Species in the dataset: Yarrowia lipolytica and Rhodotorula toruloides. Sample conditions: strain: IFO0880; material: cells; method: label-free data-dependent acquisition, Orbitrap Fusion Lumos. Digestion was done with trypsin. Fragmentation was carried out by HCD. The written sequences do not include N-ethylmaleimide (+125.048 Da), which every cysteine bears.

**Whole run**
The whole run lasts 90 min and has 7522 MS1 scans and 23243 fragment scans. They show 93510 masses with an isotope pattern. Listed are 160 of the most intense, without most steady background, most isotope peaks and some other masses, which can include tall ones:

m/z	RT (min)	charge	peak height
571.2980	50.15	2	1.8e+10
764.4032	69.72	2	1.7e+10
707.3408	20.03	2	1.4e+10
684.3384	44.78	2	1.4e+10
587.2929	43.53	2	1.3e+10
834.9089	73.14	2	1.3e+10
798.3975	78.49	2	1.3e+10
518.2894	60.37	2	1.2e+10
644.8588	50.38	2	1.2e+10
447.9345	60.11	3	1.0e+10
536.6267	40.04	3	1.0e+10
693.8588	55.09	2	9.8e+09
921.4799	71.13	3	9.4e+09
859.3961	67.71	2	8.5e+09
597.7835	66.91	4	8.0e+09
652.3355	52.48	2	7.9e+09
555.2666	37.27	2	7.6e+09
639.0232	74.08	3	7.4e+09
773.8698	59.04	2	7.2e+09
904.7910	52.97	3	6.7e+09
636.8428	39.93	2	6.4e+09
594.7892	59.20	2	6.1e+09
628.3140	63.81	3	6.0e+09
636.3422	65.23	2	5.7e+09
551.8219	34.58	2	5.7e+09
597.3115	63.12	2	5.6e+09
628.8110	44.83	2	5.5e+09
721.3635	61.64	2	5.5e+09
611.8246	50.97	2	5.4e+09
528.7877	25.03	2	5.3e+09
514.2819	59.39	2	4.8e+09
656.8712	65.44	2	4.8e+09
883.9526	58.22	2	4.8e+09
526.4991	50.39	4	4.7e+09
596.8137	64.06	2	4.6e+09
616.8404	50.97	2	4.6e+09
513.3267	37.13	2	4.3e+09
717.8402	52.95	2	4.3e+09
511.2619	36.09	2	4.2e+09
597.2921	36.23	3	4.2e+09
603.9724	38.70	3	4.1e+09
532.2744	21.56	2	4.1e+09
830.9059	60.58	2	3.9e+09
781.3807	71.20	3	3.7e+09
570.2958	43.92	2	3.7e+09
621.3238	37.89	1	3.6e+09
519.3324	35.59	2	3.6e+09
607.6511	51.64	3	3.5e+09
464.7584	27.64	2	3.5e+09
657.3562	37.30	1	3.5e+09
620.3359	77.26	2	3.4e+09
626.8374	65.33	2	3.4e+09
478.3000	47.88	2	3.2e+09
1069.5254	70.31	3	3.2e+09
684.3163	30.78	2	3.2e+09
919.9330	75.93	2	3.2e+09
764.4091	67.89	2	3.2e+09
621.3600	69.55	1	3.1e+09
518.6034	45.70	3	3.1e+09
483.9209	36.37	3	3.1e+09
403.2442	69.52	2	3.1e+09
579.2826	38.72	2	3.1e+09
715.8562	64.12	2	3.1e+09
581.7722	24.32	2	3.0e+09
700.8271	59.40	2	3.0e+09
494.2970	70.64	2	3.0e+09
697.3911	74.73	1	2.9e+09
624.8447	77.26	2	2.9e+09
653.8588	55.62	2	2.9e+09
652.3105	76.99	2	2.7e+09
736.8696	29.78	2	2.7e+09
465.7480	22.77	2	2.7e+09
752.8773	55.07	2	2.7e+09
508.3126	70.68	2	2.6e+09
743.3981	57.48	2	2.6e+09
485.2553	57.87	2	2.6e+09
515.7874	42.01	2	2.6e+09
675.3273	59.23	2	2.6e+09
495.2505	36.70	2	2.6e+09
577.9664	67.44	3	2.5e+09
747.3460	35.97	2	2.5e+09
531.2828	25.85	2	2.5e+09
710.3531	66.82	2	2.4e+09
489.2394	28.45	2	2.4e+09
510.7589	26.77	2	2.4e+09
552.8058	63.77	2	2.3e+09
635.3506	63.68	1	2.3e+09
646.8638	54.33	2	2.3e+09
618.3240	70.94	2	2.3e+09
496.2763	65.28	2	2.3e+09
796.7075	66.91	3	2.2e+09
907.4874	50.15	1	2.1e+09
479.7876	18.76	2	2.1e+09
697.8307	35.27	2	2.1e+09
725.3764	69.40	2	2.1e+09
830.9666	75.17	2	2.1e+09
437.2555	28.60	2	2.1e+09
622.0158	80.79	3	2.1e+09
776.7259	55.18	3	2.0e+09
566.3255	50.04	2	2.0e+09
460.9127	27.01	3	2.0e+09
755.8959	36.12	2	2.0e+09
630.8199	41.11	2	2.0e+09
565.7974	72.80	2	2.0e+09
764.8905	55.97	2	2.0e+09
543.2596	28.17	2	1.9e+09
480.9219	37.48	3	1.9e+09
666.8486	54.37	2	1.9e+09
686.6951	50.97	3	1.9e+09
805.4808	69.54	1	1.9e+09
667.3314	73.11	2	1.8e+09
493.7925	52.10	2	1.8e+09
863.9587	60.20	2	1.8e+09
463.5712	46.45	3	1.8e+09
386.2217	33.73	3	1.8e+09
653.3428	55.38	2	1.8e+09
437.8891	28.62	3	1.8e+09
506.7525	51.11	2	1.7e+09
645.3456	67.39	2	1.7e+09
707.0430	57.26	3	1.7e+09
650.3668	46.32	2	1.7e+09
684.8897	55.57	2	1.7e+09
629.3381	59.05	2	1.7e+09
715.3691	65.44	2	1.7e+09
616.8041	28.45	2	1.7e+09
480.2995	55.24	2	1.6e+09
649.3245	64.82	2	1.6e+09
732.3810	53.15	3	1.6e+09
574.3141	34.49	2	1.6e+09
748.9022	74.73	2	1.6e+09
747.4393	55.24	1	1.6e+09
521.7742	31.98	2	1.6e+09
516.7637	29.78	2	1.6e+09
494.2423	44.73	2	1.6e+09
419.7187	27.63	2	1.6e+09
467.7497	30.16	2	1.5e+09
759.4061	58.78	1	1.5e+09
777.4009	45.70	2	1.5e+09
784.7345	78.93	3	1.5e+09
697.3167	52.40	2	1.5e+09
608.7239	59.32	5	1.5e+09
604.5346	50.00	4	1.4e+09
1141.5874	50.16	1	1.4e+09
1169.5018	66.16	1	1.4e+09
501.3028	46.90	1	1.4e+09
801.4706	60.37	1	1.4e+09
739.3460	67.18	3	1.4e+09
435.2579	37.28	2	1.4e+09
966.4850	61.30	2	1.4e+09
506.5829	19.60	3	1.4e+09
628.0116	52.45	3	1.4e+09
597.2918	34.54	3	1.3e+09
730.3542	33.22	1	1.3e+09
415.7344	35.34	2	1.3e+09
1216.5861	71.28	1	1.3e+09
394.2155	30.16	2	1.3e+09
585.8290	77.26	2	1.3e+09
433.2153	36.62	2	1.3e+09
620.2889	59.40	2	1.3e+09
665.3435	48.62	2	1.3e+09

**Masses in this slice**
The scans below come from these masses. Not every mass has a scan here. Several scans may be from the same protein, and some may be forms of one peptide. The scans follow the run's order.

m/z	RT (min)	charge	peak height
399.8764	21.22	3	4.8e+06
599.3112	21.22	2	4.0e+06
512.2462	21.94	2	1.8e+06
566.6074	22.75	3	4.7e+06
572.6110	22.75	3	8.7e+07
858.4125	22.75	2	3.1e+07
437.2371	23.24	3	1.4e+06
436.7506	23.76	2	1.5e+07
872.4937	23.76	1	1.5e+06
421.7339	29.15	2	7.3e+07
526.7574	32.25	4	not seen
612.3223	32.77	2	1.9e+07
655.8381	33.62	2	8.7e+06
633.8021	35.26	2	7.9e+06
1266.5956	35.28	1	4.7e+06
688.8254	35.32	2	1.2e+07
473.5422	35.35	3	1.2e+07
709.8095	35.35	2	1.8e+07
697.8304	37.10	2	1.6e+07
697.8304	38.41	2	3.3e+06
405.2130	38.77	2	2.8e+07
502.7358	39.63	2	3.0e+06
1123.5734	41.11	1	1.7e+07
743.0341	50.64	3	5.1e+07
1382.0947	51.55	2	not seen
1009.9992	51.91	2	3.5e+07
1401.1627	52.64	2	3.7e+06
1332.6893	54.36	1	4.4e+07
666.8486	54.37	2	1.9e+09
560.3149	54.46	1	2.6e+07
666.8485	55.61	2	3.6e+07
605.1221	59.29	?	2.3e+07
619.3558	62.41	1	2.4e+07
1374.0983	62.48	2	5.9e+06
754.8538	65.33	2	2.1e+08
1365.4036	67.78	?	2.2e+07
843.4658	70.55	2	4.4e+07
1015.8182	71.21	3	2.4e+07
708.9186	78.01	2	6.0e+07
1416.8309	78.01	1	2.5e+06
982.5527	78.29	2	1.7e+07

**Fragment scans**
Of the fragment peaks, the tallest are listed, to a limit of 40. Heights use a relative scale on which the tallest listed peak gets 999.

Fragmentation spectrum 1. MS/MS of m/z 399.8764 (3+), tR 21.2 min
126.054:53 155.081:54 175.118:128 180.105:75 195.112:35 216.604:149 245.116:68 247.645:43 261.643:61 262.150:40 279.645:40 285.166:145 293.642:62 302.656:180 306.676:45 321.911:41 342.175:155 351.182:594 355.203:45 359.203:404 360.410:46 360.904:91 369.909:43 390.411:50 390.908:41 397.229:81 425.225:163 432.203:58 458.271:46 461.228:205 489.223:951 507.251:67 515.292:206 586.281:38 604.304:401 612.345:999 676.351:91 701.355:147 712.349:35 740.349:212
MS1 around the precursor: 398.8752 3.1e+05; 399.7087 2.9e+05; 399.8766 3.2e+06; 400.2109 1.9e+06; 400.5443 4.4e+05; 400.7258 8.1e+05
Peptide call: RGAM[Oxidation]GPPGVPSR, probability 99%
Source protein: BY PROTMAP: gi|472587272|gb|EMS24771.1| translation initiation factor eIF-4F [Rhodosporidium toruloides NP11] gi|647401199|emb|CDR47281.1| RHTO0S14e01486g1_1 [Rhodosporidium toruloides] (FGENESH: predicted gene_2.561, A0A0K3CEB0)
Peak identities:
mz,ion
155.081,int(GP)
175.118,y1
180.105,y3²⁺
195.112,int(PP)
216.604,b4²⁺
245.116,b5²⁺
262.150,y2
285.166,b3
293.642,b6²⁺
306.676,y6²⁺
355.203,y7²⁺
359.203,y3
425.225,b5-CH4SO
432.203,b4
458.271,y4
461.228,a5
489.223,b5
515.292,y5
586.281,b6
612.345,y6
676.351,b8-CH4SO
712.349,a8
740.349,b8

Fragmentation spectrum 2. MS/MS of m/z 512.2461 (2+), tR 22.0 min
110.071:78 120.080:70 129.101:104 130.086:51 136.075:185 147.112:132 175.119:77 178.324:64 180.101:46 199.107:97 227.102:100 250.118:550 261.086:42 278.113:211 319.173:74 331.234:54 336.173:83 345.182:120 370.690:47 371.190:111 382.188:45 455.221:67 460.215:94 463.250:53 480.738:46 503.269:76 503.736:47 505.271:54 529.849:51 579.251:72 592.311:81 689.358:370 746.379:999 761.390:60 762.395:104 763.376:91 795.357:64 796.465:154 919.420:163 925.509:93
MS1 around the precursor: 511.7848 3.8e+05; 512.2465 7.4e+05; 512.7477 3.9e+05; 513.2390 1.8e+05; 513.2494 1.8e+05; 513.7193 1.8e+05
Peptide call: NYGPSSVGSR, probability 99%
Source protein: BY PROTMAP: gi|472587272|gb|EMS24771.1| translation initiation factor eIF-4F [Rhodosporidium toruloides NP11] gi|647401199|emb|CDR47281.1| RHTO0S14e01486g1_1 [Rhodosporidium toruloides] (FGENESH: predicted gene_2.561, A0A0K3CEB0)
Peak identities:
mz,ion
136.075,imm(Y)
175.119,y1
250.118,a2
261.086,b2-NH3
278.113,b2
319.173,y3
345.182,y7²⁺
371.190,int(PSSV)
455.221,y9²⁺
503.736,precursor-NH3²⁺
505.271,y5
689.358,y7
746.379,y8

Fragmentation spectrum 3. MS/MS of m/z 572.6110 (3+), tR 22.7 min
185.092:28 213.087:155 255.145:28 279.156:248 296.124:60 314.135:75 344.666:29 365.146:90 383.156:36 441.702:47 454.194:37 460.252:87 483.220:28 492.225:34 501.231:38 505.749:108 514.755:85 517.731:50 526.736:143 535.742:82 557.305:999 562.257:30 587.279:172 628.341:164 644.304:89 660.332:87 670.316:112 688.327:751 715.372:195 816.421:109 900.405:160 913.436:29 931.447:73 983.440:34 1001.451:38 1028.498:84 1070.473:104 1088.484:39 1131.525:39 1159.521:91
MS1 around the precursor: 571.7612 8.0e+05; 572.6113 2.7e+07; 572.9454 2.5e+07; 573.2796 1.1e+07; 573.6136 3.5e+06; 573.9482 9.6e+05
Peptide call: REETATPDTSAPSTPR, probability 99%
Source protein: BY PROTMAP: gi|472587272|gb|EMS24771.1| translation initiation factor eIF-4F [Rhodosporidium toruloides NP11] gi|647401199|emb|CDR47281.1| RHTO0S14e01486g1_1 [Rhodosporidium toruloides] (FGENESH: predicted gene_2.561, A0A0K3CEB0)
Peak identities:
mz,ion
185.092,int(PS)
213.087,int(PD)
255.145,y2-NH3
279.156,y5²⁺
296.124,int(TPD-H2O)
314.135,int(TPD)
344.666,b6²⁺
441.702,b8-H2O²⁺
460.252,y4
492.225,b9-H2O²⁺
501.231,b9²⁺
505.749,y10-H2O²⁺
514.755,y10²⁺
535.742,b10-H2O²⁺
557.305,y5
587.279,b5
628.341,y6
660.332,a6
670.316,b6-H2O
688.327,b6
715.372,y7
816.421,y8
900.405,b8
913.436,y9-H2O
931.447,y9
983.440,b9-H2O
1001.451,b9
1028.498,y10
1070.473,b10-H2O
1088.484,b10
1131.525,a11
1159.521,b11

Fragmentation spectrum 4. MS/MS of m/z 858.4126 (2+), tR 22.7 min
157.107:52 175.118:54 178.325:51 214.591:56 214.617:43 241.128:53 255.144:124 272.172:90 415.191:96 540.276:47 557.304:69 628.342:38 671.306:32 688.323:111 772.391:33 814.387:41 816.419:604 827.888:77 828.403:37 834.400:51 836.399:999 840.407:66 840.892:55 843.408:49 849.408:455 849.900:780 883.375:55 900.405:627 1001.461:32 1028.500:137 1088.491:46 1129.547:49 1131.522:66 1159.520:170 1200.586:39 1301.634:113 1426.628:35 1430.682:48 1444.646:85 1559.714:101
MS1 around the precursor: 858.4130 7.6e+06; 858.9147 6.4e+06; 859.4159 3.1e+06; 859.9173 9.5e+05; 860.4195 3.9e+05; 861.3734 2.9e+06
The same neutral mass as scan 3, in a different charge state and at about the same time. The peaks in common include that scan's b8, b9, b10, b11, y5, y6, y8 and y10.
Peptide call: REETATPDTSAPSTPR, probability 99%
Source protein: BY PROTMAP: gi|472587272|gb|EMS24771.1| translation initiation factor eIF-4F [Rhodosporidium toruloides NP11] gi|647401199|emb|CDR47281.1| RHTO0S14e01486g1_1 [Rhodosporidium toruloides] (FGENESH: predicted gene_2.561, A0A0K3CEB0)
Peak identities:
mz,ion
157.107,y1-H2O
175.118,y1
255.144,y2-NH3
272.172,y2
415.191,b3
540.276,y5-NH3
557.304,y5
628.342,y6
671.306,b6-NH3
688.323,b6
816.419,y8
849.408,precursor-H2O²⁺
849.900,precursor-NH3²⁺
883.375,b8-NH3
900.405,b8
1001.461,b9
1028.500,y10
1088.491,b10
1129.547,y11
1131.522,a11
1159.520,b11
1200.586,y12
1301.634,y13
1430.682,y14
1444.646,b14
1559.714,y15

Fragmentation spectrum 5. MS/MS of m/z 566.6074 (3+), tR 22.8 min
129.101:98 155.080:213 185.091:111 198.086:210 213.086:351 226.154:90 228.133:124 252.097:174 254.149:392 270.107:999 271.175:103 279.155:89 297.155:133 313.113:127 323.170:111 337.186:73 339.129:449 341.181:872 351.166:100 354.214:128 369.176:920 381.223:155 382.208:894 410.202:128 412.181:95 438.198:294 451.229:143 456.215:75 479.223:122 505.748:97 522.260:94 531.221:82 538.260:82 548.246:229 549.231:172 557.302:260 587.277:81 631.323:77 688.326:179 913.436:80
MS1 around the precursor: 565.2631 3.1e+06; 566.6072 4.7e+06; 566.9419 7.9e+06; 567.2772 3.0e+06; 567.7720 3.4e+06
Peptide call: REETATPDT[Dehydrated]SAPSTPR, probability 15%; else REETATPD[Dehydrated]TSAPSTPR, probability 10%; else REETATPDTS[Dehydrated]APSTPR, probability 10%
Source protein: BY PROTMAP: gi|472587272|gb|EMS24771.1| translation initiation factor eIF-4F [Rhodosporidium toruloides NP11] gi|647401199|emb|CDR47281.1| RHTO0S14e01486g1_1 [Rhodosporidium toruloides] (FGENESH: predicted gene_2.561, A0A0K3CEB0), if the peptide is right
Peak identities under the best match:
mz,ion
279.155,y5²⁺
505.748,y10²⁺
557.302,y5
587.277,b5
688.326,b6
913.436,y9

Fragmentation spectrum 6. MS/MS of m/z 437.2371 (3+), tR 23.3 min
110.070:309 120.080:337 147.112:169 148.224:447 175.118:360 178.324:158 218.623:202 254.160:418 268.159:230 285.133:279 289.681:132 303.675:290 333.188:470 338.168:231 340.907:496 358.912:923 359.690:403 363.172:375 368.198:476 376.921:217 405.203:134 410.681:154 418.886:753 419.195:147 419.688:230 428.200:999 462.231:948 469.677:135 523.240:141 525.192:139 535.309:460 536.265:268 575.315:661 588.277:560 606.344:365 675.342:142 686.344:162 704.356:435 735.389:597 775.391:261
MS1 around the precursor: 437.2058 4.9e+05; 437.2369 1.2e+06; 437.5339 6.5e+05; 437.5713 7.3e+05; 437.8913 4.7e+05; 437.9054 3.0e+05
Peptide call: HRAAVAELESAR, probability 99%
Source protein: G2/mitotic-specific cyclin CYB1 (AAT19DRAFT_9372, A0A2T0A219)
Peak identities:
mz,ion
110.070,imm(H)
175.118,y1
218.623,b4²⁺
268.159,b5²⁺
303.675,b6²⁺
333.188,y3
359.690,b7-NH3²⁺
368.198,b7²⁺
462.231,y4
535.309,b5
575.315,y5
606.344,b6
686.344,y6-H2O
704.356,y6
735.389,b7
775.391,y7

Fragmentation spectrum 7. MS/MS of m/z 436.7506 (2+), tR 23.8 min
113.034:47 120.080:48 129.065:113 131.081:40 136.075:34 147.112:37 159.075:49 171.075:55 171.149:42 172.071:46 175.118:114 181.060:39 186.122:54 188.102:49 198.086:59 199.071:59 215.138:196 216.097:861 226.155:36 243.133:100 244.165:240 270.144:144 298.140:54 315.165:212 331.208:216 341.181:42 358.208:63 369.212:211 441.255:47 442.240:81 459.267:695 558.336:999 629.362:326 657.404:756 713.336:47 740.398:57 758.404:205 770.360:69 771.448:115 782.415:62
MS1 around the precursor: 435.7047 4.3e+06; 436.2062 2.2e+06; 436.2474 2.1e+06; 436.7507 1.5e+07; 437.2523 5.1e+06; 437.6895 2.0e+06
Peptide call: TNVVQGVR, probability 99%
Source protein: RNA binding protein Jsn1 (Rt10032_c08g3678, A0A511KH11)
Peak identities:
mz,ion
175.118,y1
188.102,a2
198.086,b2-H2O
199.071,b2-NH3
216.097,b2
298.140,b3-NH3
315.165,b3
331.208,y3
441.255,y4-H2O
442.240,y4-NH3
459.267,y4
558.336,y5
657.404,y6
771.448,y7

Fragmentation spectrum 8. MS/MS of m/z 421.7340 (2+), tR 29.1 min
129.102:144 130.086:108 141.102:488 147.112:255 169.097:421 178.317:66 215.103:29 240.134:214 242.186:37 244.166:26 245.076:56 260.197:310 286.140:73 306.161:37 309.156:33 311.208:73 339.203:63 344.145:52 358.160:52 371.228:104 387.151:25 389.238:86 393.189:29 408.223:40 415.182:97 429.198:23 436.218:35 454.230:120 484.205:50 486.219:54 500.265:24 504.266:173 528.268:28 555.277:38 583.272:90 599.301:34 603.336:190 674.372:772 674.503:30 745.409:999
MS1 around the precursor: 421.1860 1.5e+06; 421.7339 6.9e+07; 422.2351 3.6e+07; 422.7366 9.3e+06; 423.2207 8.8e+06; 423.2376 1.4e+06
Peptide call: PAAVDELK, probability 99%
Source protein: BY PROTMAP: gi|472587272|gb|EMS24771.1| translation initiation factor eIF-4F [Rhodosporidium toruloides NP11] gi|647401199|emb|CDR47281.1| RHTO0S14e01486g1_1 [Rhodosporidium toruloides] (FGENESH: predicted gene_2.561, A0A0K3CEB0)
Peak identities:
mz,ion
129.102,y1-H2O
130.086,y1-NH3
141.102,a2
147.112,y1
169.097,b2
215.103,int(VD)
240.134,b3
242.186,y2-H2O
245.076,int(DE)
260.197,y2
286.140,int(AVD)
311.208,a4
339.203,b4
344.145,int(VDE)
358.160,int(DEL)
371.228,y3-H2O
389.238,y3
415.182,int(AVDE)
436.218,b5-H2O
454.230,b5
504.266,y4
555.277,a6
583.272,b6
603.336,y5
674.372,y6
745.409,y7

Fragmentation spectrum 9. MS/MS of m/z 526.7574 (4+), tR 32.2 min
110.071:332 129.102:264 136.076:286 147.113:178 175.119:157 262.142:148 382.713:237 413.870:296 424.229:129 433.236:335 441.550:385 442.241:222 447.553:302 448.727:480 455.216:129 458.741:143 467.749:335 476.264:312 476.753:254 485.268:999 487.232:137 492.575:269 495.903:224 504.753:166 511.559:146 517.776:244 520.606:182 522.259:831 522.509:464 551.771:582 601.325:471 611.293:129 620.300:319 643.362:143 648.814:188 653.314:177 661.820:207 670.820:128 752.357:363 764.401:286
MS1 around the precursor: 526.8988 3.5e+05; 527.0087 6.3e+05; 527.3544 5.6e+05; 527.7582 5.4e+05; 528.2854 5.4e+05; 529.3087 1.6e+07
Peptide call: RREFPTEGEHTYPIEDK, probability 90%
Source protein: 3-methyl-2-oxobutanoate hydroxymethyltransferase (FGENESH: predicted gene_1.69, A0A0K3C5U5)
Peak identities:
mz,ion
110.071,imm(H)
129.102,y1-H2O
136.076,imm(Y)
147.113,y1
262.142,y2
413.870,b10³⁺
447.553,b11³⁺
455.216,int(PIED)
458.741,b7²⁺
522.259,precursor-H2O⁴⁺
522.509,precursor-NH3⁴⁺
551.771,b9²⁺
601.325,y5
611.293,b10-H2O²⁺
620.300,b10²⁺
653.314,b16³⁺
661.820,b11-H2O²⁺
670.820,b11²⁺
752.357,b12²⁺

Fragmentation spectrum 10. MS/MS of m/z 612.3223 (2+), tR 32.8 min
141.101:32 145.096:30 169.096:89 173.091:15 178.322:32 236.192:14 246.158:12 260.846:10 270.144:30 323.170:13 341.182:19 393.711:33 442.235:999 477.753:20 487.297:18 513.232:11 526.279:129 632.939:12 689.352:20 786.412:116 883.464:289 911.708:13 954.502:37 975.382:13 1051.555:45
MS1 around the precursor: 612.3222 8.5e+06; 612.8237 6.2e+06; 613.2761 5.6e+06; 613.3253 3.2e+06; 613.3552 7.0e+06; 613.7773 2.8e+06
Peptide call: TAPAPPSDAQLR, probability 99%
Source protein: BY PROTMAP: gi|472587272|gb|EMS24771.1| translation initiation factor eIF-4F [Rhodosporidium toruloides NP11] gi|647401199|emb|CDR47281.1| RHTO0S14e01486g1_1 [Rhodosporidium toruloides] (FGENESH: predicted gene_2.561, A0A0K3CEB0)
Peak identities:
mz,ion
141.101,int(AP-CO)
145.096,a2
169.096,int(AP)
173.091,b2
270.144,b3
323.170,b4-H2O
341.182,b4
393.711,y7²⁺
442.235,y8²⁺
477.753,y9²⁺
487.297,y4
526.279,y10²⁺
689.352,y6
786.412,y7
883.464,y8
954.502,y9
1051.555,y10

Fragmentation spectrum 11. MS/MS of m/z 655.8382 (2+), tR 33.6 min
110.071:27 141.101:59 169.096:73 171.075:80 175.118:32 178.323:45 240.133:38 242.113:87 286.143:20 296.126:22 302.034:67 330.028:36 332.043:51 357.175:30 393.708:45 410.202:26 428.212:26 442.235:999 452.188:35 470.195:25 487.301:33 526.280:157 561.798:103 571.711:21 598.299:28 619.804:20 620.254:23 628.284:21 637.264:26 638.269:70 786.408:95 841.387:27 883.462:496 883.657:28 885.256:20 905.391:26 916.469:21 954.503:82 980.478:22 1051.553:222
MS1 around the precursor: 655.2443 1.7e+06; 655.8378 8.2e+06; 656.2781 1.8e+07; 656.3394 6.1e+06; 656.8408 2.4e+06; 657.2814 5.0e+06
Compared with scan 10, this peptide measures about 87.03 Da heavier. The peaks in common include that scan's y4, y7, y7²⁺, y8, y8²⁺, y9, y10 and y10²⁺. Shifted by that mass: that scan's b3 to 357.175 (b4 here), b4 to 428.212 (b5 here).
Peptide call: STAPAPPSDAQLR, probability 99%
Source protein: BY PROTMAP: gi|472587272|gb|EMS24771.1| translation initiation factor eIF-4F [Rhodosporidium toruloides NP11] gi|647401199|emb|CDR47281.1| RHTO0S14e01486g1_1 [Rhodosporidium toruloides] (FGENESH: predicted gene_2.561, A0A0K3CEB0)
Peak identities:
mz,ion
141.101,int(AP-CO)
169.096,int(AP)
171.075,b2-H2O
175.118,y1
240.133,int(APA)
242.113,b3-H2O
357.175,b4
393.708,y7²⁺
410.202,b5-H2O
428.212,b5
442.235,y8²⁺
487.301,y4
526.280,y10²⁺
561.798,y11²⁺
786.408,y7
883.462,y8
954.503,y9
1051.553,y10

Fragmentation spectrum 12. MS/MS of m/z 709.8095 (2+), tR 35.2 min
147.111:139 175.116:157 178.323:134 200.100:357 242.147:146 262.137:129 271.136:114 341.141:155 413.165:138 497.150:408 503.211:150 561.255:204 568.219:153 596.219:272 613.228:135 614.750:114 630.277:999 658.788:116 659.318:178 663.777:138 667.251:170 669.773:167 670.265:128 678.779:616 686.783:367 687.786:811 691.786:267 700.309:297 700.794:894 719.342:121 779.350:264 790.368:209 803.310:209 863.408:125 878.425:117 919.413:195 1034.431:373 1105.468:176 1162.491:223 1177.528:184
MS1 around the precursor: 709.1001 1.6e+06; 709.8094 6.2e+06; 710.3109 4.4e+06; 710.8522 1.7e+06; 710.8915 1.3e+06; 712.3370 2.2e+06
Peptide call: GAAASDVAFGTANDK plus an aluminium ion in place of three protons (+23.958 Da), site not determined, probability 90%
Source protein: BY PROTMAP: gi|472587272|gb|EMS24771.1| translation initiation factor eIF-4F [Rhodosporidium toruloides NP11] gi|647401199|emb|CDR47281.1| RHTO0S14e01486g1_1 [Rhodosporidium toruloides] (FGENESH: predicted gene_2.561, A0A0K3CEB0)
Peak identities:
mz,ion
147.111,y1
200.100,b3
262.137,y2
271.136,b4
497.150,b6
568.219,a7
596.219,b7
667.251,b8
700.794,precursor-H2O²⁺

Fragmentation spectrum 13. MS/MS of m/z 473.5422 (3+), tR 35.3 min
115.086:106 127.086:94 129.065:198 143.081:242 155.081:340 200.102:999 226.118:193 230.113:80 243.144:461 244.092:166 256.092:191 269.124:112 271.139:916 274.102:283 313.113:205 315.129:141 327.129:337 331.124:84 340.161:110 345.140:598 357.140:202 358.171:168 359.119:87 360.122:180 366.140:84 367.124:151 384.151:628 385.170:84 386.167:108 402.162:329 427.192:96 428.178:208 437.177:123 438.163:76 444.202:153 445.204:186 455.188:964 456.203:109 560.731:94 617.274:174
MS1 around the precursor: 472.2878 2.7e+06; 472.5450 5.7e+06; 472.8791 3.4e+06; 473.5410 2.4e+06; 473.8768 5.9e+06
Peptide call: unknown

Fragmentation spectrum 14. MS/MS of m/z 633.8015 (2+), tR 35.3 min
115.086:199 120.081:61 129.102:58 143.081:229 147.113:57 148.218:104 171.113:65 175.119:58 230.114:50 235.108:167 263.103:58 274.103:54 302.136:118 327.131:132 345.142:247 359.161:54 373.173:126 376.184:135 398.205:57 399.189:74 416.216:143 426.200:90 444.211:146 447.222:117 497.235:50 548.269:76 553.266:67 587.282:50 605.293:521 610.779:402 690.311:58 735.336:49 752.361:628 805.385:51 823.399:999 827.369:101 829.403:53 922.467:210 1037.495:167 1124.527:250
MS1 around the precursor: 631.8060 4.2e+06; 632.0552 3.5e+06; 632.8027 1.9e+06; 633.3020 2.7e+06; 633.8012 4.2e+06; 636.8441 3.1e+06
Relative to scan 12, this peptide measures about 152.02 Da lighter. The peaks in common include scan 12's y1. Shifted by that mass: that scan's b6 to 345.142 (b4 here), b7 to 444.211 (b5 here).
Peptide call: AASDVAFGTANDK, probability 99%
Source protein: BY PROTMAP: gi|472587272|gb|EMS24771.1| translation initiation factor eIF-4F [Rhodosporidium toruloides NP11] gi|647401199|emb|CDR47281.1| RHTO0S14e01486g1_1 [Rhodosporidium toruloides] (FGENESH: predicted gene_2.561, A0A0K3CEB0)
Peak identities:
mz,ion
115.086,a2
120.081,imm(F)
129.102,y1-H2O
143.081,b2
147.113,y1
171.113,int(VA)
230.114,b3
274.103,int(ASD)
302.136,int(SDV)
327.131,b4-H2O
345.142,b4
359.161,y3-NH3
373.173,int(ASDV)
376.184,y3
416.216,a5
426.200,b5-H2O
444.211,b5
447.222,y4
497.235,b6-H2O
548.269,y5
587.282,y6-H2O
605.293,y6
735.336,y7-NH3
752.361,y7
805.385,y8-H2O
823.399,y8
922.467,y9
1037.495,y10
1124.527,y11

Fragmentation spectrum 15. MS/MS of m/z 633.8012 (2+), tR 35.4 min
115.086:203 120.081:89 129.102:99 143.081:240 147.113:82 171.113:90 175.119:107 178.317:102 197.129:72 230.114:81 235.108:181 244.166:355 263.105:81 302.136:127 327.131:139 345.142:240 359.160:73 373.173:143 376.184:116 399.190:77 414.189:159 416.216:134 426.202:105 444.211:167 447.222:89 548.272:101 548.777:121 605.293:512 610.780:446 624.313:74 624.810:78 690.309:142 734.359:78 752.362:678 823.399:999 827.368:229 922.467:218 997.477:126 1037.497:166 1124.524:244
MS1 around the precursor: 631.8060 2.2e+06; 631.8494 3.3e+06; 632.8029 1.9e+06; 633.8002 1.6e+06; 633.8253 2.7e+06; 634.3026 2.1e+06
The same precursor as scan 14 and at about the same time. The peaks in common include scan 14's y4, y5, y6, y7, y8, y9, y10 and y11.
Peptide call: AASDVAFGTANDK, probability 99%
Source protein: BY PROTMAP: gi|472587272|gb|EMS24771.1| translation initiation factor eIF-4F [Rhodosporidium toruloides NP11] gi|647401199|emb|CDR47281.1| RHTO0S14e01486g1_1 [Rhodosporidium toruloides] (FGENESH: predicted gene_2.561, A0A0K3CEB0)
Peak identities:
mz,ion
115.086,a2
120.081,imm(F)
129.102,y1-H2O
143.081,b2
147.113,y1
171.113,int(VA)
230.114,b3
302.136,int(SDV)
327.131,b4-H2O
345.142,b4
359.160,y3-NH3
373.173,int(ASDV)
376.184,y3
416.216,a5
426.202,b5-H2O
444.211,b5
447.222,y4
548.272,y5
605.293,y6
752.362,y7
823.399,y8
922.467,y9
1037.497,y10
1124.524,y11

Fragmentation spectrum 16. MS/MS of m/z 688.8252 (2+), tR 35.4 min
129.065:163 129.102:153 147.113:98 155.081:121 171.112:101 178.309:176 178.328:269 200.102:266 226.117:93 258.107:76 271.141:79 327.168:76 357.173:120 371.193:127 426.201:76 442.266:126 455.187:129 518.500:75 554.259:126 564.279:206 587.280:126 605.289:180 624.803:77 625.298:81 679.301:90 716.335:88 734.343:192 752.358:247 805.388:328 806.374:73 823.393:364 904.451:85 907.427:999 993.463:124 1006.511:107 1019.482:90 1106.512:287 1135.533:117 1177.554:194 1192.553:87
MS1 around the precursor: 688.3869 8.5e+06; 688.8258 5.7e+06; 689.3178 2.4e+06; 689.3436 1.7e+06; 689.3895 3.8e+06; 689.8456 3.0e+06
Peptide call: GAAASDVAFGTAND[Dehydrated]K, probability 40%; else GAAASDVAFGT[Dehydrated]ANDK, probability 25%; else GAAASD[Dehydrated]VAFGTANDK, probability 10%
Source protein: BY PROTMAP: gi|472587272|gb|EMS24771.1| translation initiation factor eIF-4F [Rhodosporidium toruloides NP11] gi|647401199|emb|CDR47281.1| RHTO0S14e01486g1_1 [Rhodosporidium toruloides] (FGENESH: predicted gene_2.561, A0A0K3CEB0), if the peptide is right
Peak identities under the best match:
mz,ion
129.065,b2
129.102,y1-H2O
147.113,y1
200.102,b3
226.117,y2-H2O
271.141,b4
455.187,b6-H2O
554.259,b7-H2O
587.280,y6
624.803,y13²⁺
625.298,b8-H2O
716.335,y7-H2O
734.343,y7
805.388,y8
904.451,y9
1019.482,b12
1106.512,y11
1177.554,y12

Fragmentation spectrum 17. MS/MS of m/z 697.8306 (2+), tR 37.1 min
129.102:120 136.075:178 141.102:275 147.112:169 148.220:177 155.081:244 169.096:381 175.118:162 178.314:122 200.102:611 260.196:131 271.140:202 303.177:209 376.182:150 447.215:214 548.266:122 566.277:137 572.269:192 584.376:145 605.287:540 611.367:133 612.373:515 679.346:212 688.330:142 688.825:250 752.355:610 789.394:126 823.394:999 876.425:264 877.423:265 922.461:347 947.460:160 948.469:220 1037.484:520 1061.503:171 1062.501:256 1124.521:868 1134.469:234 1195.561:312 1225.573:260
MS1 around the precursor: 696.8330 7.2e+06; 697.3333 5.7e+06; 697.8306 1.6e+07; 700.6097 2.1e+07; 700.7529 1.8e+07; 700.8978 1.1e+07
Compared with scan 12, the neutral mass is about 23.96 Da lighter. Recurring here: scan 12's b3, b4 and y1. Shifted by that mass: that scan's b7 to 572.269.
Peptide call: GAAASDVAFGTANDK, probability 99%
Source protein: BY PROTMAP: gi|472587272|gb|EMS24771.1| translation initiation factor eIF-4F [Rhodosporidium toruloides NP11] gi|647401199|emb|CDR47281.1| RHTO0S14e01486g1_1 [Rhodosporidium toruloides] (FGENESH: predicted gene_2.561, A0A0K3CEB0)
Peak identities:
mz,ion
129.102,y1-H2O
147.112,y1
200.102,b3
271.140,b4
376.182,y3
447.215,y4
548.266,y5
572.269,b7
605.287,y6
688.825,precursor-H2O²⁺
752.355,y7
823.394,y8
922.461,y9
1037.484,y10
1124.521,y11
1195.561,y12

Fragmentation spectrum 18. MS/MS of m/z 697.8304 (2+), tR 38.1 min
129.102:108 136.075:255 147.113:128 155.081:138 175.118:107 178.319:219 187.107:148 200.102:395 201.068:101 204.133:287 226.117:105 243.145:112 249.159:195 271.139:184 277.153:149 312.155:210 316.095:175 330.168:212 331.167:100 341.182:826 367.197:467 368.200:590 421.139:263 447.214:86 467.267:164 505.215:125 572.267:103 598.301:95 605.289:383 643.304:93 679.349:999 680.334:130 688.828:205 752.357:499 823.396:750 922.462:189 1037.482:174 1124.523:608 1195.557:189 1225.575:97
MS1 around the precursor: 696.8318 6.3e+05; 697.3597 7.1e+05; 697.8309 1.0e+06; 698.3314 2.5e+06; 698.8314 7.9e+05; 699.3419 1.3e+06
The same precursor as scan 17. The peaks in common include that scan's y1, y6, y7, y8, y9, y10, y11 and y12.
Peptide call: GAAASDVAFGTANDK, probability 99%
Source protein: BY PROTMAP: gi|472587272|gb|EMS24771.1| translation initiation factor eIF-4F [Rhodosporidium toruloides NP11] gi|647401199|emb|CDR47281.1| RHTO0S14e01486g1_1 [Rhodosporidium toruloides] (FGENESH: predicted gene_2.561, A0A0K3CEB0)
Peak identities:
mz,ion
129.102,y1-H2O
147.113,y1
200.102,b3
243.145,a4
271.139,b4
572.267,b7
605.289,y6
643.304,b8
688.828,precursor-H2O²⁺
752.357,y7
823.396,y8
922.462,y9
1037.482,y10
1124.523,y11
1195.557,y12

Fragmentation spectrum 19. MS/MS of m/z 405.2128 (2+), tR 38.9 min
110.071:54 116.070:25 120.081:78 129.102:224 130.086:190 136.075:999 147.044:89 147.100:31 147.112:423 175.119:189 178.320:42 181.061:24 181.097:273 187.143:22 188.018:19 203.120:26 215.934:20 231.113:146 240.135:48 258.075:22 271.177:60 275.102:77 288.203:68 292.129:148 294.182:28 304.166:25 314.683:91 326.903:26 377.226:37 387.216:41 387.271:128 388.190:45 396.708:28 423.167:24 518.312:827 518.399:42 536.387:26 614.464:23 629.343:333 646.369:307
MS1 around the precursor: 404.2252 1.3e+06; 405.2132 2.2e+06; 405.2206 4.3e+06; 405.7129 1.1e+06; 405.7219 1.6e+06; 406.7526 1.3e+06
Peptide call: unidentified

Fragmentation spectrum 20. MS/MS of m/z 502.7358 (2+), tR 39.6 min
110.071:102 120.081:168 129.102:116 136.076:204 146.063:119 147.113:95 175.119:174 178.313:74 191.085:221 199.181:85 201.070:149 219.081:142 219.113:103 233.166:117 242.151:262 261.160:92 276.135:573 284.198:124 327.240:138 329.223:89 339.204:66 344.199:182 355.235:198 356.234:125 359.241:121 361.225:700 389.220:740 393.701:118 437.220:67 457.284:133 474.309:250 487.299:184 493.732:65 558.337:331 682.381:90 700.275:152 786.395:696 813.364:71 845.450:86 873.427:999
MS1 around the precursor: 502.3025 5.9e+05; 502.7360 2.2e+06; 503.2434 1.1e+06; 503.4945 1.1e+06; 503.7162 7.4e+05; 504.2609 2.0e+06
Peptide call: MSCAQALR, probability 99%
Source protein: Protein kinase-like domain-containing protein (AAT19DRAFT_14180, A0A2T0AAX0)
Peak identities:
mz,ion
175.119,y1
191.085,a2
201.070,b2-H2O
219.081,b2
359.241,y3
393.701,y6²⁺
437.220,y7²⁺
487.299,y4
493.732,precursor-H2O²⁺
558.337,y5
786.395,y6
873.427,y7

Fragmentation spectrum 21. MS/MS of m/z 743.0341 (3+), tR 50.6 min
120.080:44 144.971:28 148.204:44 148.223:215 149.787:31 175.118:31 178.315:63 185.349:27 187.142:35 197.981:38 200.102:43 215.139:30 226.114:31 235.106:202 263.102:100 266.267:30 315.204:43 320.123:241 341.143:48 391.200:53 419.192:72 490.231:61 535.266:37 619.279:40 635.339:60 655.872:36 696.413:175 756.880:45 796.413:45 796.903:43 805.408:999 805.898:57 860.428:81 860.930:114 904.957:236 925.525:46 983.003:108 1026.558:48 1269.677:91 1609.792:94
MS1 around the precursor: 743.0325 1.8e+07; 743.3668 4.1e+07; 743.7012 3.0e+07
Peptide call: DFGVAQPGADGWTTQPQRPAK, probability 99%
Source protein: BY PROTMAP: gi|472587272|gb|EMS24771.1| translation initiation factor eIF-4F [Rhodosporidium toruloides NP11] gi|647401199|emb|CDR47281.1| RHTO0S14e01486g1_1 [Rhodosporidium toruloides] (FGENESH: predicted gene_2.561, A0A0K3CEB0)
Peak identities:
mz,ion
120.080,imm(F)
200.102,int(AQ)
235.106,a2
263.102,b2
315.204,y3
320.123,b3
341.143,int(PGAD)
391.200,a4
419.192,b4
490.231,b5
635.339,y11²⁺
696.413,y6
756.880,y14²⁺
796.413,y15-H2O²⁺
796.903,y15-NH3²⁺
805.408,y15²⁺
860.428,y16-H2O²⁺
860.930,y16-NH3²⁺
904.957,y17²⁺
925.525,y8
983.003,y19²⁺
1026.558,y9
1269.677,y11
1609.792,y15

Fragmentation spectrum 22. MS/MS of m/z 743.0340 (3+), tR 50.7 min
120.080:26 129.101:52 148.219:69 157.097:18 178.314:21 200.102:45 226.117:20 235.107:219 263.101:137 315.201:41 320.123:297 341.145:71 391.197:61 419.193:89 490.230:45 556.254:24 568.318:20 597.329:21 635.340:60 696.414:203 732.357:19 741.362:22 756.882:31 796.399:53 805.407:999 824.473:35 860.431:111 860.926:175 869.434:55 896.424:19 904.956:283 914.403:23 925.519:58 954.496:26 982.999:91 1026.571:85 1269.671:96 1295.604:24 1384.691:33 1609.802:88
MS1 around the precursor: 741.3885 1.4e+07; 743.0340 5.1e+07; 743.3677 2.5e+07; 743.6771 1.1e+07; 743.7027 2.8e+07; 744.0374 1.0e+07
Same precursor as scan 21 and at about the same time. Recurring here: scan 21's y9, y11, y11²⁺, y14²⁺, y15, y15²⁺, y17²⁺ and y19²⁺.
Peptide call: DFGVAQPGADGWTTQPQRPAK, probability 99%
Source protein: BY PROTMAP: gi|472587272|gb|EMS24771.1| translation initiation factor eIF-4F [Rhodosporidium toruloides NP11] gi|647401199|emb|CDR47281.1| RHTO0S14e01486g1_1 [Rhodosporidium toruloides] (FGENESH: predicted gene_2.561, A0A0K3CEB0)
Peak identities:
mz,ion
120.080,imm(F)
129.101,y1-H2O
157.097,int(GV)
200.102,int(AQ)
226.117,int(QP)
235.107,a2
263.101,b2
315.201,y3
320.123,b3
341.145,int(PGAD)
391.197,a4
419.193,b4
490.230,b5
635.340,y11²⁺
696.414,y6
756.882,y14²⁺
796.399,y15-H2O²⁺
805.407,y15²⁺
824.473,y7
860.431,y16-H2O²⁺
860.926,y16-NH3²⁺
869.434,y16²⁺
904.956,y17²⁺
925.519,y8
954.496,y18²⁺
982.999,y19²⁺
1026.571,y9
1269.671,y11
1384.691,y12
1609.802,y15

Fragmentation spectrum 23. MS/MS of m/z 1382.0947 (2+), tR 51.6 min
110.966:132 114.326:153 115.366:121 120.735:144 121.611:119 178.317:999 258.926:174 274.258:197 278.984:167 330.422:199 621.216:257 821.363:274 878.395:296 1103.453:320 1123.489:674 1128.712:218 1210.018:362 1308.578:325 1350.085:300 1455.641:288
Peptide call: SASVGGVGGGFGGM[Oxidation]GNFGQGGMGGGSTSEQR, probability 60%
Source protein: BY PROTMAP: gi|472587272|gb|EMS24771.1| translation initiation factor eIF-4F [Rhodosporidium toruloides NP11] gi|647401199|emb|CDR47281.1| RHTO0S14e01486g1_1 [Rhodosporidium toruloides] (FGENESH: predicted gene_2.561, A0A0K3CEB0), if the peptide is right
Peak identities:
mz,ion
821.363,y8
878.395,y9
1103.453,y24²⁺
1123.489,y12
1210.018,y27²⁺
1308.578,b16
1455.641,b17

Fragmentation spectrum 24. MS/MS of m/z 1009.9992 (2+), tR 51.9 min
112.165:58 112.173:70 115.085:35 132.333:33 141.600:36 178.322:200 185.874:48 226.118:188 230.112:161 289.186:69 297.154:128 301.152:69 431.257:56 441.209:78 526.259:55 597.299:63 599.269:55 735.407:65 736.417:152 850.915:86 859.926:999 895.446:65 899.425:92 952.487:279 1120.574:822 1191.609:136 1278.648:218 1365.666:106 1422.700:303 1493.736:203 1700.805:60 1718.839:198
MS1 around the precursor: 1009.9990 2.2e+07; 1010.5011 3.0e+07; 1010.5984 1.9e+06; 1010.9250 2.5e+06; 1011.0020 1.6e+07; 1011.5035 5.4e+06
Peptide call: SAAAPQAGSSAPAPFNYAAAAK, probability 99%
Source protein: BY PROTMAP: gi|472587272|gb|EMS24771.1| translation initiation factor eIF-4F [Rhodosporidium toruloides NP11] gi|647401199|emb|CDR47281.1| RHTO0S14e01486g1_1 [Rhodosporidium toruloides] (FGENESH: predicted gene_2.561, A0A0K3CEB0)
Peak identities:
mz,ion
226.118,int(PQ)
230.112,b3
289.186,y3
297.154,int(APQ)
301.152,b4
431.257,y5
441.209,int(PQAGS)
526.259,b6
597.299,b7
850.915,y18-H2O²⁺
859.926,y18²⁺
895.446,y19²⁺
899.425,b11
952.487,y9
1120.574,y11
1191.609,y12
1278.648,y13
1365.666,y14
1422.700,y15
1493.736,y16
1700.805,y18-H2O
1718.839,y18

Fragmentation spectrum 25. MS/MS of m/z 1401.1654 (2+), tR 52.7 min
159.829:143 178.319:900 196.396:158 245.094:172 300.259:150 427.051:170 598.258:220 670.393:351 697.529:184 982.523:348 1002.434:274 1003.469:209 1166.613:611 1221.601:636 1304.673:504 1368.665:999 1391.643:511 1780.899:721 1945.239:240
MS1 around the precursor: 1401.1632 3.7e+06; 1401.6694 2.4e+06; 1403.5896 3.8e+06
Peptide call: M[Oxidation]PNPAASSFTPGGSSAASPSPNTPSTPLR selected as M+1, probability 85%; else MP[Oxidation]NPAASSFTPGGSSAASPSPNTPSTPLR selected as M+1, probability 5%
Source protein: BY PROTMAP: gi|472587272|gb|EMS24771.1| translation initiation factor eIF-4F [Rhodosporidium toruloides NP11] gi|647401199|emb|CDR47281.1| RHTO0S14e01486g1_1 [Rhodosporidium toruloides] (FGENESH: predicted gene_2.561, A0A0K3CEB0)
Peak identities under the best match:
mz,ion
245.094,b2
598.258,b6
670.393,y6
982.523,y9
1002.434,b10-H2O
1166.613,y11
1221.601,y26²⁺
1368.665,precursor-CH4SO²⁺
1391.643,precursor-H2O²⁺
1780.899,y19

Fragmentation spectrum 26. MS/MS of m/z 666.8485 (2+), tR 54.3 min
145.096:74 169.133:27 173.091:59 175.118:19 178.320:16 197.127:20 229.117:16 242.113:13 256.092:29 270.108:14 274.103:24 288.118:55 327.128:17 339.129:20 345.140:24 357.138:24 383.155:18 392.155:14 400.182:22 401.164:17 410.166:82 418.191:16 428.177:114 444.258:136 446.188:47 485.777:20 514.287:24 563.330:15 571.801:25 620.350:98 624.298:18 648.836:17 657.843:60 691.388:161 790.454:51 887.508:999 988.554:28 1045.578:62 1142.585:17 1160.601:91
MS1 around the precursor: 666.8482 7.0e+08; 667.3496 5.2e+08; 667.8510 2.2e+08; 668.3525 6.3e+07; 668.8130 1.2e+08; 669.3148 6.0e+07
Peptide call: TADGTPVAGGALFR, probability 99%
Source protein: BY PROTMAP: gi|472587272|gb|EMS24771.1| translation initiation factor eIF-4F [Rhodosporidium toruloides NP11] gi|647401199|emb|CDR47281.1| RHTO0S14e01486g1_1 [Rhodosporidium toruloides] (FGENESH: predicted gene_2.561, A0A0K3CEB0)
Peak identities:
mz,ion
145.096,a2
169.133,int(PV-CO)
173.091,b2
175.118,y1
197.127,int(PV)
256.092,int(DGT-H2O)
270.108,b3-H2O
274.103,int(DGT)
288.118,b3
327.128,b4-H2O
345.140,b4
418.191,a5
428.177,b5-H2O
444.258,y9²⁺
446.188,b5
485.777,y10-H2O²⁺
514.287,y11-H2O²⁺
563.330,y5
571.801,y12-H2O²⁺
620.350,y6
624.298,b7-H2O
657.843,precursor-H2O²⁺
691.388,y7
790.454,y8
887.508,y9
988.554,y10
1045.578,y11
1142.585,y12-H2O
1160.601,y12

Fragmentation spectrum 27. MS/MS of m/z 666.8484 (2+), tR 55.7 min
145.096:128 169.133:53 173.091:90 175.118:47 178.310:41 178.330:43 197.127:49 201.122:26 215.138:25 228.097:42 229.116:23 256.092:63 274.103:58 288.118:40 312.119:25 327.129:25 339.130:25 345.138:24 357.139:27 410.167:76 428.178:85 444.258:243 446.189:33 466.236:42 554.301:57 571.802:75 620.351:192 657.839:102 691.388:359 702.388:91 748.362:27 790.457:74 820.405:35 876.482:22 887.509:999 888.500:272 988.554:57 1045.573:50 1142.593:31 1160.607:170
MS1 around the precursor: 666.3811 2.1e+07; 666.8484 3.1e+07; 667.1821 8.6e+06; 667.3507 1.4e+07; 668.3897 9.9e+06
The same precursor as scan 26. Recurring here: scan 26's y6, y7, y8, y9, y9²⁺, y10, y11 and y12.
Peptide call: TADGTPVAGGALFR, probability 99%
Source protein: BY PROTMAP: gi|472587272|gb|EMS24771.1| translation initiation factor eIF-4F [Rhodosporidium toruloides NP11] gi|647401199|emb|CDR47281.1| RHTO0S14e01486g1_1 [Rhodosporidium toruloides] (FGENESH: predicted gene_2.561, A0A0K3CEB0)
Peak identities:
mz,ion
145.096,a2
169.133,int(PV-CO)
173.091,b2
175.118,y1
197.127,int(PV)
256.092,int(DGT-H2O)
274.103,int(DGT)
288.118,b3
327.129,b4-H2O
345.138,b4
428.178,b5-H2O
444.258,y9²⁺
446.189,b5
571.802,y12-H2O²⁺
620.351,y6
657.839,precursor-H2O²⁺
691.388,y7
790.457,y8
887.509,y9
988.554,y10
1045.573,y11
1142.593,y12-H2O
1160.607,y12

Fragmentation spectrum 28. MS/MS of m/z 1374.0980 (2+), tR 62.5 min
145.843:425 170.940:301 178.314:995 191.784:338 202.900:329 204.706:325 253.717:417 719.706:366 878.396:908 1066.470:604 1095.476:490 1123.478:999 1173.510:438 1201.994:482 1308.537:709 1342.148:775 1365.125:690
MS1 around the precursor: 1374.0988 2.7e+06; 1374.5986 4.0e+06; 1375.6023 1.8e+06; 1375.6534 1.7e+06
Peptide call: SASVGGVGGGFGGMGNFGQGGMGGGSTSEQR, probability 60%
Source protein: BY PROTMAP: gi|472587272|gb|EMS24771.1| translation initiation factor eIF-4F [Rhodosporidium toruloides NP11] gi|647401199|emb|CDR47281.1| RHTO0S14e01486g1_1 [Rhodosporidium toruloides] (FGENESH: predicted gene_2.561, A0A0K3CEB0), if the peptide is right
Peak identities:
mz,ion
878.396,y9
1066.470,y11
1095.476,y24²⁺
1123.478,y12
1173.510,y26²⁺
1201.994,y27²⁺
1308.537,y14

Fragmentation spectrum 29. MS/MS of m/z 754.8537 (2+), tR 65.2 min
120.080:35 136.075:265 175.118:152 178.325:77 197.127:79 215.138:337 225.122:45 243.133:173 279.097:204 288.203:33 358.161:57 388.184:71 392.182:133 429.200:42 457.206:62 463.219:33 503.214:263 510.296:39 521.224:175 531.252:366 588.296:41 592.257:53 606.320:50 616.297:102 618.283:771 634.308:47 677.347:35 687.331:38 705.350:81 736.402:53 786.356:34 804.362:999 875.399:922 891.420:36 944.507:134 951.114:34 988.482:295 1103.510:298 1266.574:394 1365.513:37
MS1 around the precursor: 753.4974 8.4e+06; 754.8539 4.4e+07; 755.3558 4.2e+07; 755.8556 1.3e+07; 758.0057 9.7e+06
Peptide call: EIYDLAWSPSGDR, probability 99%
Source protein: CAF1B/HIR1 beta-propeller domain-containing protein (AAT19DRAFT_10067, A0A2T0A1S0)
Peak identities:
mz,ion
136.075,imm(Y)
175.118,y1
215.138,a2
225.122,b2-H2O
243.133,b2
279.097,int(YD)
388.184,b3-H2O
392.182,int(IYD)
429.200,y8-H2O²⁺
463.219,int(YDLA)
503.214,b4-H2O
521.224,b4
531.252,y5
616.297,b5-H2O
618.283,y6
634.308,b5
677.347,a6
687.331,b6-H2O
705.350,b6
786.356,y7-H2O
804.362,y7
875.399,y8
891.420,b7
988.482,y9
1103.510,y10
1266.574,y11

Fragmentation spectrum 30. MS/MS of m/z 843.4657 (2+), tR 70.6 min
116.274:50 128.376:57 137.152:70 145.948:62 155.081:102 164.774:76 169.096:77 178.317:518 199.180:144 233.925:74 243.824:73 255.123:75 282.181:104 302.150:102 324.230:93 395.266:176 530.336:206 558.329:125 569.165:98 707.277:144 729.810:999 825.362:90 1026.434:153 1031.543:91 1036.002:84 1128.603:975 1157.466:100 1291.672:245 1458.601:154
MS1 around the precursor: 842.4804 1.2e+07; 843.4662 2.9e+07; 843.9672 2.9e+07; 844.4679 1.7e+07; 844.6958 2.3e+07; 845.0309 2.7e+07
Peptide call: APLLYPPSSVQFAPAK, probability 90%
Source protein: BY PROTMAP: gi|342320177|gb|EGU12119.1| WD-repeat-containing protein [Rhodotorula glutinis ATCC 204091] (FGENESH: predicted gene_11.53, A0A0K3CR65)
Peak identities:
mz,ion
169.096,b2
282.181,b3
324.230,int(PLL)
395.266,b4
530.336,a5
558.329,b5
1031.543,y10
1128.603,y11
1291.672,y12

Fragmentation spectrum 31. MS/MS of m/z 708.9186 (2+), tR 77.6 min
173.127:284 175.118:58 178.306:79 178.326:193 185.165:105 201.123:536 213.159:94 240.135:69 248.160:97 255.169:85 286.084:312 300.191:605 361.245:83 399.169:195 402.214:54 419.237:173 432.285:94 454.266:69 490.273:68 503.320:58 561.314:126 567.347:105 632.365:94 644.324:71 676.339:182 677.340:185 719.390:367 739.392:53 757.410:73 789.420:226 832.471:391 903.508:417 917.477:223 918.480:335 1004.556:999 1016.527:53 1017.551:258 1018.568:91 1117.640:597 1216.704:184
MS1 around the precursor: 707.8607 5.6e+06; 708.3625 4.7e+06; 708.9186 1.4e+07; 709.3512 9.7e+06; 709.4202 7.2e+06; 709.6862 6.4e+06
Peptide call: SLVITAISEAALTK, probability 99%
Source protein: BY PROTMAP: gi|472587272|gb|EMS24771.1| translation initiation factor eIF-4F [Rhodosporidium toruloides NP11] gi|647401199|emb|CDR47281.1| RHTO0S14e01486g1_1 [Rhodosporidium toruloides] (FGENESH: predicted gene_2.561, A0A0K3CEB0)
Peak identities:
mz,ion
173.127,a2
185.165,int(LV-CO)
201.123,b2
213.159,int(LV)
248.160,y2
300.191,b3
361.245,y3
432.285,y4
503.320,y5
567.347,b6-H2O
632.365,y6
719.390,y7
832.471,y8
903.508,y9
1004.556,y10
1117.640,y11
1216.704,y12

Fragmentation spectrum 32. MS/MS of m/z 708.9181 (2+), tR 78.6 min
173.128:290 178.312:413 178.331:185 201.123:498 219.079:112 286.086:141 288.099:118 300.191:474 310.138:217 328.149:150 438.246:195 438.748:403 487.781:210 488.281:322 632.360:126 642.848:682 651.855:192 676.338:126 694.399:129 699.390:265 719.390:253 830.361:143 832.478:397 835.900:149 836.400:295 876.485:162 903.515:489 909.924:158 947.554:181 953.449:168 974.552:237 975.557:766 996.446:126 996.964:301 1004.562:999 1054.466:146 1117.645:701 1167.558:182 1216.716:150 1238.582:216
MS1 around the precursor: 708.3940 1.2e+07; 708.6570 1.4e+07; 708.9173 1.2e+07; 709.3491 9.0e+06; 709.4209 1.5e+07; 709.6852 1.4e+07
The same precursor as scan 31. Shared peaks include that scan's b3, y6, y7, y8, y9, y10, y11 and y12.
Peptide call: SLVITAISEAALTK, probability 99%
Source protein: BY PROTMAP: gi|472587272|gb|EMS24771.1| translation initiation factor eIF-4F [Rhodosporidium toruloides NP11] gi|647401199|emb|CDR47281.1| RHTO0S14e01486g1_1 [Rhodosporidium toruloides] (FGENESH: predicted gene_2.561, A0A0K3CEB0)
Peak identities:
mz,ion
173.128,a2
201.123,b2
300.191,b3
632.360,y6
719.390,y7
832.478,y8
903.515,y9
1004.562,y10
1117.645,y11
1216.716,y12

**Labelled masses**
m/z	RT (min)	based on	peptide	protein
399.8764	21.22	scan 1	RGAM[Oxidation]GPPGVPSR	BY PROTMAP: gi|472587272|gb|EMS24771.1| translation initiation factor eIF-4F [Rhodosporidium toruloides NP11] gi|647401199|emb|CDR47281.1| RHTO0S14e01486g1_1 [Rhodosporidium toruloides] (A0A0K3CEB0)
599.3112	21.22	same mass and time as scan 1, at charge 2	RGAM[Oxidation]GPPGVPSR	BY PROTMAP: gi|472587272|gb|EMS24771.1| translation initiation factor eIF-4F [Rhodosporidium toruloides NP11] gi|647401199|emb|CDR47281.1| RHTO0S14e01486g1_1 [Rhodosporidium toruloides] (A0A0K3CEB0)
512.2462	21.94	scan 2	NYGPSSVGSR	BY PROTMAP: gi|472587272|gb|EMS24771.1| translation initiation factor eIF-4F [Rhodosporidium toruloides NP11] gi|647401199|emb|CDR47281.1| RHTO0S14e01486g1_1 [Rhodosporidium toruloides] (A0A0K3CEB0)
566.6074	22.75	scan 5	REETATPDT[Dehydrated]SAPSTPR (only a guess)	BY PROTMAP: gi|472587272|gb|EMS24771.1| translation initiation factor eIF-4F [Rhodosporidium toruloides NP11] gi|647401199|emb|CDR47281.1| RHTO0S14e01486g1_1 [Rhodosporidium toruloides] (A0A0K3CEB0), if the peptide is right
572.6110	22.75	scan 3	REETATPDTSAPSTPR	BY PROTMAP: gi|472587272|gb|EMS24771.1| translation initiation factor eIF-4F [Rhodosporidium toruloides NP11] gi|647401199|emb|CDR47281.1| RHTO0S14e01486g1_1 [Rhodosporidium toruloides] (A0A0K3CEB0)
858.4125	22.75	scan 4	REETATPDTSAPSTPR	BY PROTMAP: gi|472587272|gb|EMS24771.1| translation initiation factor eIF-4F [Rhodosporidium toruloides NP11] gi|647401199|emb|CDR47281.1| RHTO0S14e01486g1_1 [Rhodosporidium toruloides] (A0A0K3CEB0)
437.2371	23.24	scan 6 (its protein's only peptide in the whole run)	HRAAVAELESAR	G2/mitotic-specific cyclin CYB1 (A0A2T0A219) (rests on one peptide)
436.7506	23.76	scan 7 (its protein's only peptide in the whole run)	TNVVQGVR	RNA binding protein Jsn1 (A0A511KH11) (rests on one peptide)
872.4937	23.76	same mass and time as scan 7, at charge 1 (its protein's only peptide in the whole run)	TNVVQGVR	RNA binding protein Jsn1 (A0A511KH11) (rests on one peptide)
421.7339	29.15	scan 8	PAAVDELK	BY PROTMAP: gi|472587272|gb|EMS24771.1| translation initiation factor eIF-4F [Rhodosporidium toruloides NP11] gi|647401199|emb|CDR47281.1| RHTO0S14e01486g1_1 [Rhodosporidium toruloides] (A0A0K3CEB0)
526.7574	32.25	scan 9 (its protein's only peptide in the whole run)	RREFPTEGEHTYPIEDK	3-methyl-2-oxobutanoate hydroxymethyltransferase (A0A0K3C5U5) (rests on one peptide)
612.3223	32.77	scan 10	TAPAPPSDAQLR	BY PROTMAP: gi|472587272|gb|EMS24771.1| translation initiation factor eIF-4F [Rhodosporidium toruloides NP11] gi|647401199|emb|CDR47281.1| RHTO0S14e01486g1_1 [Rhodosporidium toruloides] (A0A0K3CEB0)
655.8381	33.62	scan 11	STAPAPPSDAQLR	BY PROTMAP: gi|472587272|gb|EMS24771.1| translation initiation factor eIF-4F [Rhodosporidium toruloides NP11] gi|647401199|emb|CDR47281.1| RHTO0S14e01486g1_1 [Rhodosporidium toruloides] (A0A0K3CEB0)
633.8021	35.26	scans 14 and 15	AASDVAFGTANDK	BY PROTMAP: gi|472587272|gb|EMS24771.1| translation initiation factor eIF-4F [Rhodosporidium toruloides NP11] gi|647401199|emb|CDR47281.1| RHTO0S14e01486g1_1 [Rhodosporidium toruloides] (A0A0K3CEB0)
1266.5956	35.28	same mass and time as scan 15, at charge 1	AASDVAFGTANDK	BY PROTMAP: gi|472587272|gb|EMS24771.1| translation initiation factor eIF-4F [Rhodosporidium toruloides NP11] gi|647401199|emb|CDR47281.1| RHTO0S14e01486g1_1 [Rhodosporidium toruloides] (A0A0K3CEB0)
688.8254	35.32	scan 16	GAAASDVAFGTAND[Dehydrated]K (only a guess)	BY PROTMAP: gi|472587272|gb|EMS24771.1| translation initiation factor eIF-4F [Rhodosporidium toruloides NP11] gi|647401199|emb|CDR47281.1| RHTO0S14e01486g1_1 [Rhodosporidium toruloides] (A0A0K3CEB0), if the peptide is right
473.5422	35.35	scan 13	not assigned	-
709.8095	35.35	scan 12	GAAASDVAFGTANDK, carrying an aluminium ion in place of three protons (+23.958 Da) at an undetermined site	BY PROTMAP: gi|472587272|gb|EMS24771.1| translation initiation factor eIF-4F [Rhodosporidium toruloides NP11] gi|647401199|emb|CDR47281.1| RHTO0S14e01486g1_1 [Rhodosporidium toruloides] (A0A0K3CEB0)
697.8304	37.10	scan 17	GAAASDVAFGTANDK	BY PROTMAP: gi|472587272|gb|EMS24771.1| translation initiation factor eIF-4F [Rhodosporidium toruloides NP11] gi|647401199|emb|CDR47281.1| RHTO0S14e01486g1_1 [Rhodosporidium toruloides] (A0A0K3CEB0)
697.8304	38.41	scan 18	GAAASDVAFGTANDK	BY PROTMAP: gi|472587272|gb|EMS24771.1| translation initiation factor eIF-4F [Rhodosporidium toruloides NP11] gi|647401199|emb|CDR47281.1| RHTO0S14e01486g1_1 [Rhodosporidium toruloides] (A0A0K3CEB0)
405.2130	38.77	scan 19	not assigned	-
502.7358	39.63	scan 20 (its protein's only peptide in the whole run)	MSCAQALR	Protein kinase-like domain-containing protein (A0A2T0AAX0) (rests on one peptide)
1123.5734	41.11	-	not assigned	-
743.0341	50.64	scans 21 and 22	DFGVAQPGADGWTTQPQRPAK	BY PROTMAP: gi|472587272|gb|EMS24771.1| translation initiation factor eIF-4F [Rhodosporidium toruloides NP11] gi|647401199|emb|CDR47281.1| RHTO0S14e01486g1_1 [Rhodosporidium toruloides] (A0A0K3CEB0)
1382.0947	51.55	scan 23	SASVGGVGGGFGGM[Oxidation]GNFGQGGMGGGSTSEQR (uncertain)	BY PROTMAP: gi|472587272|gb|EMS24771.1| translation initiation factor eIF-4F [Rhodosporidium toruloides NP11] gi|647401199|emb|CDR47281.1| RHTO0S14e01486g1_1 [Rhodosporidium toruloides] (A0A0K3CEB0), if the peptide is right
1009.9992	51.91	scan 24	SAAAPQAGSSAPAPFNYAAAAK	BY PROTMAP: gi|472587272|gb|EMS24771.1| translation initiation factor eIF-4F [Rhodosporidium toruloides NP11] gi|647401199|emb|CDR47281.1| RHTO0S14e01486g1_1 [Rhodosporidium toruloides] (A0A0K3CEB0)
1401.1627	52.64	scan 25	M[Oxidation]PNPAASSFTPGGSSAASPSPNTPSTPLR selected as M+1 (site uncertain)	BY PROTMAP: gi|472587272|gb|EMS24771.1| translation initiation factor eIF-4F [Rhodosporidium toruloides NP11] gi|647401199|emb|CDR47281.1| RHTO0S14e01486g1_1 [Rhodosporidium toruloides] (A0A0K3CEB0)
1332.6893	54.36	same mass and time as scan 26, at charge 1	TADGTPVAGGALFR	BY PROTMAP: gi|472587272|gb|EMS24771.1| translation initiation factor eIF-4F [Rhodosporidium toruloides NP11] gi|647401199|emb|CDR47281.1| RHTO0S14e01486g1_1 [Rhodosporidium toruloides] (A0A0K3CEB0)
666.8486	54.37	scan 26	TADGTPVAGGALFR	BY PROTMAP: gi|472587272|gb|EMS24771.1| translation initiation factor eIF-4F [Rhodosporidium toruloides NP11] gi|647401199|emb|CDR47281.1| RHTO0S14e01486g1_1 [Rhodosporidium toruloides] (A0A0K3CEB0)
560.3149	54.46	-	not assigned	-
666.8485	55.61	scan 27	TADGTPVAGGALFR	BY PROTMAP: gi|472587272|gb|EMS24771.1| translation initiation factor eIF-4F [Rhodosporidium toruloides NP11] gi|647401199|emb|CDR47281.1| RHTO0S14e01486g1_1 [Rhodosporidium toruloides] (A0A0K3CEB0)
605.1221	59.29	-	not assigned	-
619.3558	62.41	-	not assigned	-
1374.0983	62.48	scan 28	SASVGGVGGGFGGMGNFGQGGMGGGSTSEQR (uncertain)	BY PROTMAP: gi|472587272|gb|EMS24771.1| translation initiation factor eIF-4F [Rhodosporidium toruloides NP11] gi|647401199|emb|CDR47281.1| RHTO0S14e01486g1_1 [Rhodosporidium toruloides] (A0A0K3CEB0), if the peptide is right
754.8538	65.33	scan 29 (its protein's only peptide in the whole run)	EIYDLAWSPSGDR	CAF1B/HIR1 beta-propeller domain-containing protein (A0A2T0A1S0) (rests on one peptide)
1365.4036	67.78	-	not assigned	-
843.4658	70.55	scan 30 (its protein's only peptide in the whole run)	APLLYPPSSVQFAPAK	BY PROTMAP: gi|342320177|gb|EGU12119.1| WD-repeat-containing protein [Rhodotorula glutinis ATCC 204091] (A0A0K3CR65) (rests on one peptide)
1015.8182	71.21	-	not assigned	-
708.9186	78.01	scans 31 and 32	SLVITAISEAALTK	BY PROTMAP: gi|472587272|gb|EMS24771.1| translation initiation factor eIF-4F [Rhodosporidium toruloides NP11] gi|647401199|emb|CDR47281.1| RHTO0S14e01486g1_1 [Rhodosporidium toruloides] (A0A0K3CEB0)
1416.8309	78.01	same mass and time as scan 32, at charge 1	SLVITAISEAALTK	BY PROTMAP: gi|472587272|gb|EMS24771.1| translation initiation factor eIF-4F [Rhodosporidium toruloides NP11] gi|647401199|emb|CDR47281.1| RHTO0S14e01486g1_1 [Rhodosporidium toruloides] (A0A0K3CEB0)
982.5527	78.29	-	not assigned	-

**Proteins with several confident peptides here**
- Scans 1, 2, 3, 4, 8, 10, 11, 12, 14, 15, 17, 18, 21, 22, 24, 25, 26, 27, 31 and 32: 13 peptides of BY PROTMAP: gi|472587272|gb|EMS24771.1| translation initiation factor eIF-4F [Rhodosporidium toruloides NP11] gi|647401199|emb|CDR47281.1| RHTO0S14e01486g1_1 [Rhodosporidium toruloides] (FGENESH: predicted gene_2.561, A0A0K3CEB0). These scans cover residues 175-196, 267-281, 449-458, 598-626, 776-799, 898-910, 989-1000, 1226-1239, 1467-1487 and 1632-1645 of its 1744 residues. Scans 5, 16, 23 and 28 may belong here too.